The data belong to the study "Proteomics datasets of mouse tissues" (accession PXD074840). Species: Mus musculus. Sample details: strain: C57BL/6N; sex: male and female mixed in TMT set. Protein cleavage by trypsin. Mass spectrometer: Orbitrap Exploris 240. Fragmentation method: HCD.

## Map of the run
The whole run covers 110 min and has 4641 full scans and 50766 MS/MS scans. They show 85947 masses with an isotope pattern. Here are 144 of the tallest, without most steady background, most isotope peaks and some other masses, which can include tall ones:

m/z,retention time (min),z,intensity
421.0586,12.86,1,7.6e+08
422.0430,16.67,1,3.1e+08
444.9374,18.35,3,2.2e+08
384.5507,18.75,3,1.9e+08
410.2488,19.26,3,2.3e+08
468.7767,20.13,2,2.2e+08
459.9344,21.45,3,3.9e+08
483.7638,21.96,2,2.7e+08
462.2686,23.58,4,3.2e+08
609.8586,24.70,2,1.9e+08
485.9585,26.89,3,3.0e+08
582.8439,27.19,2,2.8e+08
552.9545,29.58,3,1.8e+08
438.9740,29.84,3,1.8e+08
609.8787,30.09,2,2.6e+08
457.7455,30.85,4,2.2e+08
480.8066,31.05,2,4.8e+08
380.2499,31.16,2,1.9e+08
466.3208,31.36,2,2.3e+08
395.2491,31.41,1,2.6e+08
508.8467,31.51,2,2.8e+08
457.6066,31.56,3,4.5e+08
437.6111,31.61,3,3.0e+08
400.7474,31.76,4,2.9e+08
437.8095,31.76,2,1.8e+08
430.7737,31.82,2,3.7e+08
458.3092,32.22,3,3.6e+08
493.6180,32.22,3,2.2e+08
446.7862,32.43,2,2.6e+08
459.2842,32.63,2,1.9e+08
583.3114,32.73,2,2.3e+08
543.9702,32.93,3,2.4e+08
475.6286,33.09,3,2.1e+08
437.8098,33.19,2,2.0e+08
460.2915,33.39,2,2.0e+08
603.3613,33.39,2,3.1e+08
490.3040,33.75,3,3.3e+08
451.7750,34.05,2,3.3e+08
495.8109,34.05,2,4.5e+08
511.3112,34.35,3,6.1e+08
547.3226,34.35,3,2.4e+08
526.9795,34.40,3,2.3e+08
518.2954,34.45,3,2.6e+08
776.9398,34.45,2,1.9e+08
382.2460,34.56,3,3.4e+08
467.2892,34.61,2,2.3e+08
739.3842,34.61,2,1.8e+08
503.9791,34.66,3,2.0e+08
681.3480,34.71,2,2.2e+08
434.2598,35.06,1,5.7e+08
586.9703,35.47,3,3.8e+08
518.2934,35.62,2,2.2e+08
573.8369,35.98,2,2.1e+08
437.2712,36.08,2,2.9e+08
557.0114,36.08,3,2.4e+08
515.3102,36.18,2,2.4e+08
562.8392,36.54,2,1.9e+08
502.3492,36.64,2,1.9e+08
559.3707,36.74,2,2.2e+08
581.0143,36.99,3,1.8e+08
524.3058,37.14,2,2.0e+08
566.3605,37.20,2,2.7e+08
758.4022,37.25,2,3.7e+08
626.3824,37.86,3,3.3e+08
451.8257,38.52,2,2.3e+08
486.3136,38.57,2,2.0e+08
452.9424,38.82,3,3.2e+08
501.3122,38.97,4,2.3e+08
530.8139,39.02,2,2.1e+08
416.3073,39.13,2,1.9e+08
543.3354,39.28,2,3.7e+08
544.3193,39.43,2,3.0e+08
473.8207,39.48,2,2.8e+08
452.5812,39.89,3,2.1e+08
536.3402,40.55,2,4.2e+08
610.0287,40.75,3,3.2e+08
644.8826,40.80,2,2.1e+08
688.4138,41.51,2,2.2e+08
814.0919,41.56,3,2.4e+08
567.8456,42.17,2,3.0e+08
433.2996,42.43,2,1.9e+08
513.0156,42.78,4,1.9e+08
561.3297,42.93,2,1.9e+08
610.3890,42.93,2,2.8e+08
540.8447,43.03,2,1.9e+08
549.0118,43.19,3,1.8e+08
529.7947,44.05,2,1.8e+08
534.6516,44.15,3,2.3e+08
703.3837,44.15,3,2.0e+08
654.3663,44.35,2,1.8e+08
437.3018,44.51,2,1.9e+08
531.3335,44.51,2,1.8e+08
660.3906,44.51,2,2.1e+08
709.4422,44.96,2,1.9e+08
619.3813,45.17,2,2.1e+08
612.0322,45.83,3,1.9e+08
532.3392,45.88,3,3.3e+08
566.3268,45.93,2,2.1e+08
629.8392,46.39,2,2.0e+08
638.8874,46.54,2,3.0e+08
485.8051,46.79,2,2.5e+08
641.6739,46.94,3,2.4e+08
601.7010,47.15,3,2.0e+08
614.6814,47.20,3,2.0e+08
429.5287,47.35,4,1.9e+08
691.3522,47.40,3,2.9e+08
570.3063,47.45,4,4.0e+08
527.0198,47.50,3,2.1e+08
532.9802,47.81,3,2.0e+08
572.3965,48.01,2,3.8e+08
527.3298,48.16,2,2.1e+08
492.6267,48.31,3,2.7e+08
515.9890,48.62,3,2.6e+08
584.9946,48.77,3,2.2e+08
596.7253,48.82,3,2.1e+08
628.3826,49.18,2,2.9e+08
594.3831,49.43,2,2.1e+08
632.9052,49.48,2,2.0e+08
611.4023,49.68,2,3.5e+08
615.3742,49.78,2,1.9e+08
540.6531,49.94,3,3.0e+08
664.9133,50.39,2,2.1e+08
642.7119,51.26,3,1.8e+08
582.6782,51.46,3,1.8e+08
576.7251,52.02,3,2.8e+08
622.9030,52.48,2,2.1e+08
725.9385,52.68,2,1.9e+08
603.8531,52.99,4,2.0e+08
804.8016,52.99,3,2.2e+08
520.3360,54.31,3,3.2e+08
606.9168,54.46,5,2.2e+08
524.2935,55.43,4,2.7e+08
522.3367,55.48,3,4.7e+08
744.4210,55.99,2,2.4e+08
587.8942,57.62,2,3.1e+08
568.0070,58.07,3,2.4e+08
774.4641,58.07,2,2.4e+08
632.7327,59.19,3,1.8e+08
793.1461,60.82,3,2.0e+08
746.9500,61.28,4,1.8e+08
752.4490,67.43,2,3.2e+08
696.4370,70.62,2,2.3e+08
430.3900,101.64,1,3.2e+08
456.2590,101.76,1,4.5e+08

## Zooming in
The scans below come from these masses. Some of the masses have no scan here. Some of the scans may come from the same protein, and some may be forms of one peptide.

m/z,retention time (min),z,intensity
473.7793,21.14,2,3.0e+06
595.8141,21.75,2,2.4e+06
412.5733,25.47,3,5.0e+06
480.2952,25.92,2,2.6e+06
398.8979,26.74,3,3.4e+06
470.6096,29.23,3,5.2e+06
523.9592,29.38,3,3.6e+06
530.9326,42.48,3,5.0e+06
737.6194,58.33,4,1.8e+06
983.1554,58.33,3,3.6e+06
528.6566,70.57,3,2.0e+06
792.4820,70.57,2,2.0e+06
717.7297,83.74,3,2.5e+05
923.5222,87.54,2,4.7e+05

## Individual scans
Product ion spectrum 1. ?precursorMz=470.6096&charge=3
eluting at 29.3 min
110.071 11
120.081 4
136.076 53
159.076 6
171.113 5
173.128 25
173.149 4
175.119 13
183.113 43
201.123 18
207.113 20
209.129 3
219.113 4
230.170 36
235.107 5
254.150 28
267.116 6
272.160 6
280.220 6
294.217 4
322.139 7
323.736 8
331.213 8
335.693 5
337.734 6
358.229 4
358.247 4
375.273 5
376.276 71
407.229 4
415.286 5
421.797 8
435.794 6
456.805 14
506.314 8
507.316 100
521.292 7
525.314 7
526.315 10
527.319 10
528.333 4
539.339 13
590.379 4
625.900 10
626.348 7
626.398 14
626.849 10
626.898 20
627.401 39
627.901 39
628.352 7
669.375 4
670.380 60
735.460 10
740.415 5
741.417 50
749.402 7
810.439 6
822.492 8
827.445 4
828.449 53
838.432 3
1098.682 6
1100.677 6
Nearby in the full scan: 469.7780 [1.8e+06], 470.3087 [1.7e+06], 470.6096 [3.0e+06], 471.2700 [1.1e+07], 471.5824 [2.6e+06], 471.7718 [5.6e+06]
Suggested sequence: [TMT6plex]-GAYLDK[TMT6plex]ER (fairly high)
Peak identities:
175.12 y1
331.21 y3++
358.23 b2
521.29 b3
749.40 b5
136.08 immonium Y
230.17 intact tag

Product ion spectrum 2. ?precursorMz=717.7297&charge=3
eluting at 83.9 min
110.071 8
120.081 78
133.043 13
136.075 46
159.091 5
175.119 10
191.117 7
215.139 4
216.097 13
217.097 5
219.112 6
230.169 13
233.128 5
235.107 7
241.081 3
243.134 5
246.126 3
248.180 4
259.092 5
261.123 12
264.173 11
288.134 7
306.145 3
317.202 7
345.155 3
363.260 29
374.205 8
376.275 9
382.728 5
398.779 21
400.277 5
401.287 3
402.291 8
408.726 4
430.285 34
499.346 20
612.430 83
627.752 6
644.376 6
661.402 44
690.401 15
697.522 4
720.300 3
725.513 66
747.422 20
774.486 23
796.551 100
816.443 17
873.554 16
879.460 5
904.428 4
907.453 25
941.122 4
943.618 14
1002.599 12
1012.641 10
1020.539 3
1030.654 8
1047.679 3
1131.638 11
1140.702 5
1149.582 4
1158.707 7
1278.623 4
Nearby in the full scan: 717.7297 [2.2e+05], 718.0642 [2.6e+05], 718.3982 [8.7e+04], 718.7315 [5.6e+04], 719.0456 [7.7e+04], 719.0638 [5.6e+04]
Suggested sequence: [TMT6plex]-SIPYGC[Carbamidomethyl]LEEVIPYLIR (high)
Peak identities:
175.12 y1
401.29 y3
661.40 y5
774.49 y6
873.55 y7
1002.60 y8
1131.64 y9
317.20 b1
430.29 b2
690.40 b4
747.42 b5
907.45 b6
1020.54 b7
1149.58 b8
1278.62 b9
644.38 y5-NH3
402.29 a2
499.35 a3
879.46 a6
374.21 internal-IPY
720.30 internal-PYGC[Carbamidomethyl]LE
133.04 immonium C(cam)
136.08 immonium Y
230.17 intact tag

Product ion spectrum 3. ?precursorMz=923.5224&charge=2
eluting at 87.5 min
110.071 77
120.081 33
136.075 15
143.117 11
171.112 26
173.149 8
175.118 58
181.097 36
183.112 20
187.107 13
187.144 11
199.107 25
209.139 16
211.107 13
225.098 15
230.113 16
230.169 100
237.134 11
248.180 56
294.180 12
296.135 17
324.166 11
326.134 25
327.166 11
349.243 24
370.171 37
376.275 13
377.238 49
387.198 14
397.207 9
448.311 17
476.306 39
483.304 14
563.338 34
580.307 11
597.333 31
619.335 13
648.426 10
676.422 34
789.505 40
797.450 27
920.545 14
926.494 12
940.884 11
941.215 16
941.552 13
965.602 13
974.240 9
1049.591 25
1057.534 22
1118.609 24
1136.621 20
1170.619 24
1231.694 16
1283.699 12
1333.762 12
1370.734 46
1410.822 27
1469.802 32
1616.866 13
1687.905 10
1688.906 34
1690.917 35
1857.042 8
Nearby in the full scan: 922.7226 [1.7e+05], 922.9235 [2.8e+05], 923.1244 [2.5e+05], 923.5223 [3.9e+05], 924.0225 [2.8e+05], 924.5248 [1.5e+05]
Suggested sequence: [TMT6plex]-FVSILMESIPLPDR (high)
Peak identities:
175.12 y1
387.20 y3
597.33 y5
797.45 y7
926.49 y8
1057.53 y9
1170.62 y10
1283.70 y11
1370.73 y12
1469.80 y13
377.24 b1
476.31 b2
563.34 b3
676.42 b4
789.51 b5
920.55 b6
1049.59 b7
1136.62 b8
370.17 y3-NH3
580.31 y5-NH3
1118.61 b8-H2O
1231.69 b9-H2O
349.24 a1
448.31 a2
648.43 a4
187.11 internal-VS
120.08 immonium F
230.17 intact tag

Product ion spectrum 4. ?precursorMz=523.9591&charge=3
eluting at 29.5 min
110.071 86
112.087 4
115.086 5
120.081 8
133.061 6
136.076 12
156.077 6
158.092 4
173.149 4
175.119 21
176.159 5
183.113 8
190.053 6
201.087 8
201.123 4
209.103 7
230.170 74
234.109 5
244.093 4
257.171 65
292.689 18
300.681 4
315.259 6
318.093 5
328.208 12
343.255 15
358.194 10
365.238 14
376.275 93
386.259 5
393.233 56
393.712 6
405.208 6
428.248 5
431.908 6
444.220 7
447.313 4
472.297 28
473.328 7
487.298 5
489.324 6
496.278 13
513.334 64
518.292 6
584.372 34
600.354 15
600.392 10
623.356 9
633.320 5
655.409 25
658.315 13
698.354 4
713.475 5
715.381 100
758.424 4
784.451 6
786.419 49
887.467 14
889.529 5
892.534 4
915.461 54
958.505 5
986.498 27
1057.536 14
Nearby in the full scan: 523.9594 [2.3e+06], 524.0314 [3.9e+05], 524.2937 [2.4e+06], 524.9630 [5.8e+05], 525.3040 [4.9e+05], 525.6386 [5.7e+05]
Suggested sequence: [TMT6plex]-LEQDAEAAHK[TMT6plex] (high)
Peak identities:
376.28 y1
513.33 y2
257.17 y2++
584.37 y3
292.69 y3++
655.41 y4
328.21 y4++
784.45 y5
428.25 y6++
343.26 b1
472.30 b2
600.35 b3
715.38 b4
786.42 b5
915.46 b6
986.50 b7
1057.54 b8
698.35 b4-NH3
315.26 a1
758.42 a5
887.47 a6
958.51 a7
201.09 internal-AE
209.10 internal-AH
244.09 internal-QD
110.07 immonium H
230.17 intact tag

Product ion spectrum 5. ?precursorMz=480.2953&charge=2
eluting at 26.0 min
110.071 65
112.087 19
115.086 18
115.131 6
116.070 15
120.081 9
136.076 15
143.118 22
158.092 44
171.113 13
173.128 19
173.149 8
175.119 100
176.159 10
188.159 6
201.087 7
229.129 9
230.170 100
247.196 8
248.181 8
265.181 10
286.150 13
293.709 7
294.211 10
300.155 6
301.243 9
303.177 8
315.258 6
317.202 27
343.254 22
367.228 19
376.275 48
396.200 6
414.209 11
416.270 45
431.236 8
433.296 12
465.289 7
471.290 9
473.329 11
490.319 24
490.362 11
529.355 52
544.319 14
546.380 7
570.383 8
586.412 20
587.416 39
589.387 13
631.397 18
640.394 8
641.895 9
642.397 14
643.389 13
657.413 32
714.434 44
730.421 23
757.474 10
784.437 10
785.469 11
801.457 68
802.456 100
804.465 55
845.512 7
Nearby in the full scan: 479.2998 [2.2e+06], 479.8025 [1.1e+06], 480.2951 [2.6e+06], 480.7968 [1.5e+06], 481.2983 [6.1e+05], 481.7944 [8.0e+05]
Suggested sequence: [TMT6plex]-SVLQGAR (high)
Peak identities:
175.12 y1
303.18 y3
431.24 y4
544.32 y5
643.39 y6
317.20 b1
416.27 b2
529.36 b3
657.41 b4
714.43 b5
785.47 b6
158.09 y1-NH3
229.13 y2-NH3
286.15 y3-NH3
414.21 y4-NH3
757.47 a6
471.29 precursor-H2O++
112.09 immonium R-NH3
230.17 intact tag

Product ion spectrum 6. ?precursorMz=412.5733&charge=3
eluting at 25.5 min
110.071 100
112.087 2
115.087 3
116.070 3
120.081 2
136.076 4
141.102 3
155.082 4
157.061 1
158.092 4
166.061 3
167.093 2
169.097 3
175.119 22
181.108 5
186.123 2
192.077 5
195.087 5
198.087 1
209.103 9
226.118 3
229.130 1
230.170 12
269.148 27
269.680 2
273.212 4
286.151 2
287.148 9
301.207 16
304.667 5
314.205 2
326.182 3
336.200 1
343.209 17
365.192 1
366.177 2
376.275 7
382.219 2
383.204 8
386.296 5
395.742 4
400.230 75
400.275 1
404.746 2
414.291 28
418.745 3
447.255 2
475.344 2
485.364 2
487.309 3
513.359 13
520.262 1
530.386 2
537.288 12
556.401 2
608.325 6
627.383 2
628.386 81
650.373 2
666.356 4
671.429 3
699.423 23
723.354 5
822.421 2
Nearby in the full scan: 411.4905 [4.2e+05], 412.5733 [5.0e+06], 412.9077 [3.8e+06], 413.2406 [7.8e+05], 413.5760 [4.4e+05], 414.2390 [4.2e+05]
Suggested sequence: [TMT6plex]-ALVDAHGPAR (high)
Peak identities:
175.12 y1
343.21 y3
400.23 y4
537.29 y5
269.15 y5++
608.33 y6
304.67 y6++
723.35 y7
822.42 y8
301.21 b1
414.29 b2
513.36 b3
628.39 b4
699.42 b5
418.75 b6++
447.26 b7++
158.09 y1-NH3
229.13 y2-NH3
326.18 y3-NH3
382.22 y4-H2O
383.20 y4-NH3
520.26 y5-NH3
273.21 a1
386.30 a2
485.36 a3
671.43 a5
141.10 internal-PA-CO
155.08 internal-GP
167.09 internal-HG-CO
169.10 internal-PA
181.11 internal-AH-CO
195.09 internal-HG
209.10 internal-AH
226.12 internal-GPA
110.07 immonium H
112.09 immonium R-NH3
230.17 intact tag

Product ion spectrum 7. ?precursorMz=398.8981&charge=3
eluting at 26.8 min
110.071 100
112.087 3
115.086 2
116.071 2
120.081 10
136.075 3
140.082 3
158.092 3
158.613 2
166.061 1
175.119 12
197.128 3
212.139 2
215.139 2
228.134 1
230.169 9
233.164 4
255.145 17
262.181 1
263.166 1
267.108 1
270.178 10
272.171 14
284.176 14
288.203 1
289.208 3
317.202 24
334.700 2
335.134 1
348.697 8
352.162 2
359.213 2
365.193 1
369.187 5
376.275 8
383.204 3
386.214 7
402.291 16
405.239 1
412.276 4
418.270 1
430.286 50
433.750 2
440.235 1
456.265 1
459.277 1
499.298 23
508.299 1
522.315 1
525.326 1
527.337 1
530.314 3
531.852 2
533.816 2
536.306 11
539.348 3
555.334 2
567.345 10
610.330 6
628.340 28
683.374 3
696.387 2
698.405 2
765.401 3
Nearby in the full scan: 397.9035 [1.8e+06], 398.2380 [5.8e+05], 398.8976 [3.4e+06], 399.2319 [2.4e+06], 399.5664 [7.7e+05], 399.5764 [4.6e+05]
Suggested sequence: [TMT6plex]-SLHELNPR (high)
Peak identities:
175.12 y1
272.17 y2
386.21 y3
499.30 y4
628.34 y5
765.40 y6
383.20 y6++
317.20 b1
430.29 b2
567.35 b3
284.18 b3++
696.39 b4
348.70 b4++
405.24 b5++
158.09 y1-NH3
255.15 y2-NH3
369.19 y3-NH3
610.33 y5-H2O
412.28 b2-H2O
289.21 a1
402.29 a2
539.35 a3
228.13 internal-LN
267.11 internal-HE
110.07 immonium H
112.09 immonium R-NH3
230.17 intact tag

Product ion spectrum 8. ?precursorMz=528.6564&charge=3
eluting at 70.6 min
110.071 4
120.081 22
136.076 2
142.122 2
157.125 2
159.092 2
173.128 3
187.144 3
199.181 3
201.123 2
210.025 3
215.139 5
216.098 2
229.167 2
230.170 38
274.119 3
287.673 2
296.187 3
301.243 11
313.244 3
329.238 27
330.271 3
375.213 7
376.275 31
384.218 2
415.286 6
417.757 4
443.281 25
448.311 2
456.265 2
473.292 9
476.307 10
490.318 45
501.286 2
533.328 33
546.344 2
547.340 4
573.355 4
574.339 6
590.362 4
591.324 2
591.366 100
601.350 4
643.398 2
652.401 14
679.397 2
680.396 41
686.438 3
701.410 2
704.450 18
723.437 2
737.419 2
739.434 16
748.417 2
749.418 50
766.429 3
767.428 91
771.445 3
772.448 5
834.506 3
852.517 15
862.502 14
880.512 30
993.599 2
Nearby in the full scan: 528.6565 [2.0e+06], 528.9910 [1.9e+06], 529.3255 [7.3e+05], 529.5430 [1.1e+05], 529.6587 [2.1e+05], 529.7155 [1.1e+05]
Suggested sequence: [TMT6plex]-VFGFSLITNK[TMT6plex] (high)
Peak identities:
376.28 y1
490.32 y2
591.37 y3
296.19 y3++
704.45 y4
329.24 b1
476.31 b2
533.33 b3
680.40 b4
767.43 b5
880.51 b6
993.60 b7
473.29 y2-NH3
573.36 y3-H2O
574.34 y3-NH3
287.67 y3-NH3++
686.44 y4-H2O
749.42 b5-H2O
862.50 b6-H2O
301.24 a1
448.31 a2
652.40 a4
739.43 a5
852.52 a6
173.13 internal-SL-CO
187.14 internal-IT-CO
201.12 internal-SL
215.14 internal-IT
216.10 internal-TN
120.08 immonium F
230.17 intact tag

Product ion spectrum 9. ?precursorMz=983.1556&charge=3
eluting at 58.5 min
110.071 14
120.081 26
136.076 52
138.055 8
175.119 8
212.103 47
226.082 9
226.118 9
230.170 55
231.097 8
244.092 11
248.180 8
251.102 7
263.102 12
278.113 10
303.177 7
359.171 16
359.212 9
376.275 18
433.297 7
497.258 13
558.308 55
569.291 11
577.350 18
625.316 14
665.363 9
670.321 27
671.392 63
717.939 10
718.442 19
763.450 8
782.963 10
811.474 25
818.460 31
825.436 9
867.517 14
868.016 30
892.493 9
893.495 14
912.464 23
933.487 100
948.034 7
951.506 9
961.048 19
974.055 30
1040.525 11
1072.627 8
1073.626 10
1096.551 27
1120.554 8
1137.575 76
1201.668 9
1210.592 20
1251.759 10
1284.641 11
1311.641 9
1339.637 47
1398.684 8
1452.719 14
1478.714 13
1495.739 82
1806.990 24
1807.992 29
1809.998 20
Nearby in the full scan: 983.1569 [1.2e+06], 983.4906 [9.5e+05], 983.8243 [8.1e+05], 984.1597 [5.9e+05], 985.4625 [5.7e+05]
Suggested sequence: [TMT6plex]-EAQIFDYNEIPNFPQSTVQGHAGR (high)
Peak identities:
175.12 y1
303.18 y3
497.26 y5
625.32 y6
825.44 y8
912.46 y9
1040.53 y10
1137.58 y11
569.29 y11++
1284.64 y12
1398.68 y13
1495.74 y14
359.21 b1
558.31 b3
671.39 b4
818.46 b5
933.49 b6
1096.55 b7
1210.59 b8
1339.64 b9
1452.72 b10
1120.55 y11-NH3
1478.71 y14-NH3
1311.64 a9
212.10 internal-PN
226.08 internal-NE-H2O
226.12 internal-PQ
244.09 internal-NE
263.10 internal-FD
278.11 internal-YN
359.17 internal-PNF
110.07 immonium H
120.08 immonium F
136.08 immonium Y
230.17 intact tag

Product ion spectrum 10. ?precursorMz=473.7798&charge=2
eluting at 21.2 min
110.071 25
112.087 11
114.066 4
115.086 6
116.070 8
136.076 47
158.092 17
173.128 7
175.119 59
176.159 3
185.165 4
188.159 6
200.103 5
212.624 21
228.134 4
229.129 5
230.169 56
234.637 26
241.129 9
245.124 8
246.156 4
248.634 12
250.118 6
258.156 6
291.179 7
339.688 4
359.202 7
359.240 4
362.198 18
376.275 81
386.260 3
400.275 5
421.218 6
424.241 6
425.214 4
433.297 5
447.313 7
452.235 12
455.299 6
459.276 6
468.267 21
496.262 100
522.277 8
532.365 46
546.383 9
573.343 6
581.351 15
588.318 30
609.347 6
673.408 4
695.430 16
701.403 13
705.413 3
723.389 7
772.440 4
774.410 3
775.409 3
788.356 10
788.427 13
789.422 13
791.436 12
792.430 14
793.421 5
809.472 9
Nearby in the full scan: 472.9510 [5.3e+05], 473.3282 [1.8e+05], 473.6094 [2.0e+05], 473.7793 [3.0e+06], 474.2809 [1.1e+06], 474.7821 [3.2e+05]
Suggested sequence: [TMT6plex]-GTAELAR (fairly high)
Peak identities:
175.12 y1
246.16 y2
359.24 y3
459.28 b3
588.32 b4
701.40 b5
772.44 b6
158.09 y1-NH3
229.13 y2-NH3
673.41 a5
112.09 immonium R-NH3
230.17 intact tag

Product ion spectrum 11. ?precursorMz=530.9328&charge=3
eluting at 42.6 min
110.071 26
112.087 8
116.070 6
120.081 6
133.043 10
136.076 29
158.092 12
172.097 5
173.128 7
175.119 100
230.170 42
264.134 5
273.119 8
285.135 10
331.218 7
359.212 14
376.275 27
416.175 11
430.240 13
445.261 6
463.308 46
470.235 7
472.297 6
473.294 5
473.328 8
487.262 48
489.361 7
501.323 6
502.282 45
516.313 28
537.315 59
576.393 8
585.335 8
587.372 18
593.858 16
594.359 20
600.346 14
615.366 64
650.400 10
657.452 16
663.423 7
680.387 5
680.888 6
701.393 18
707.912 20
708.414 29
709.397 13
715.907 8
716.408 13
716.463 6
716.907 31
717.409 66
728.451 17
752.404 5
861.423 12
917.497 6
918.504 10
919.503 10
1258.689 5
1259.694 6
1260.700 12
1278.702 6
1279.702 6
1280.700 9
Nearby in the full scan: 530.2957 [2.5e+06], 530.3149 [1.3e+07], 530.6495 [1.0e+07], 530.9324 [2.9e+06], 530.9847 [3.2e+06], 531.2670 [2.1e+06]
Suggested sequence: FHMYEGYSLSK[TMT6plex] (fairly high)
Peak identities:
376.28 y1
463.31 y2
576.39 y3
663.42 y4
285.14 b2
416.18 b3
110.07 immonium H
120.08 immonium F
136.08 immonium Y
230.17 intact tag

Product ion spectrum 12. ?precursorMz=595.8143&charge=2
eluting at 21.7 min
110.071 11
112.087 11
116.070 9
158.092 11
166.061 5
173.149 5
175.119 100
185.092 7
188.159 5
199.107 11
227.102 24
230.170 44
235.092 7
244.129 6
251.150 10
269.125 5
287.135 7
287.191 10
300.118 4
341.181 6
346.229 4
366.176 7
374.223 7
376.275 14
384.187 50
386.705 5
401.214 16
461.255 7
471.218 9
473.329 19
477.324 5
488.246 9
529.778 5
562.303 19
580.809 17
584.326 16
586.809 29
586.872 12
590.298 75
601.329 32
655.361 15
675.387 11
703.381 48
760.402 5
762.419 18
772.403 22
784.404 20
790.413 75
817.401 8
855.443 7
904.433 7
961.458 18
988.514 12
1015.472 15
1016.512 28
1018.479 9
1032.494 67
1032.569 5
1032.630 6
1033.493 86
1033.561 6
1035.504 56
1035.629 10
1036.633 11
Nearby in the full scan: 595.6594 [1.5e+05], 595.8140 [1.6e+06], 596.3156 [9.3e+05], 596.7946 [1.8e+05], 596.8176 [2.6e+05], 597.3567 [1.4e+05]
Suggested sequence: [TMT6plex]-GSSELSPER (high)
Peak identities:
175.12 y1
401.21 y3
488.25 y4
601.33 y5
817.40 y7
904.43 y8
287.19 b1
374.22 b2
461.26 b3
590.30 b4
703.38 b5
790.41 b6
1016.51 b8
158.09 y1-NH3
287.14 y2-NH3
384.19 y3-NH3
471.22 y4-NH3
772.40 b6-H2O
346.23 a2
562.30 a4
675.39 a5
762.42 a6
988.51 a8
586.81 precursor-H2O++
185.09 internal-SP
199.11 internal-PE-CO
227.10 internal-PE
112.09 immonium R-NH3
230.17 intact tag

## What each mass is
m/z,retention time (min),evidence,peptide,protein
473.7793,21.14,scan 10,[TMT6plex]-GTAELAR,Prodh2 (or a close relative)
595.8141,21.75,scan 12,[TMT6plex]-GSSELSPER,Prodh2
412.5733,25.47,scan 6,[TMT6plex]-ALVDAHGPAR,Prodh2
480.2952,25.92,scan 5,[TMT6plex]-SVLQGAR,Prodh2
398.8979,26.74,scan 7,[TMT6plex]-SLHELNPR,QNG1
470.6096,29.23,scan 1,[TMT6plex]-GAYLDK[TMT6plex]ER,Prodh2
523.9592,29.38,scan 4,[TMT6plex]-LEQDAEAAHK[TMT6plex],Prodh2
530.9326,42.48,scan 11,FHMYEGYSLSK[TMT6plex],Pnp
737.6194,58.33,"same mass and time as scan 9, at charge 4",[TMT6plex]-EAQIFDYNEIPNFPQSTVQGHAGR,Pnp
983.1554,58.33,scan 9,[TMT6plex]-EAQIFDYNEIPNFPQSTVQGHAGR,Pnp
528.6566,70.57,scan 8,[TMT6plex]-VFGFSLITNK[TMT6plex],Pnp
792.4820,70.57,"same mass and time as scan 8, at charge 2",[TMT6plex]-VFGFSLITNK[TMT6plex],Pnp
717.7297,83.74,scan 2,[TMT6plex]-SIPYGC[Carbamidomethyl]LEEVIPYLIR,Prodh2
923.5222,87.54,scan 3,[TMT6plex]-FVSILMESIPLPDR,Pnp

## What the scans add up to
- Scans 1, 2, 4, 5, 6, 10 and 12: 7 peptides of Hydroxyproline dehydrogenase (Prodh2, Q8VCZ9). These scans cover residues 33-39, 144-153, 182-190, 284-293, 305-312, 409-424 and 431-437 of its 456 residues. 1 of the peptides could also come from a close relative.
- Scans 3, 8, 9 and 11: 4 peptides of Purine nucleoside phosphorylase (Pnp, P23492). These scans cover residues 44-67, 85-95, 235-244 and 274-287 of its 289 residues.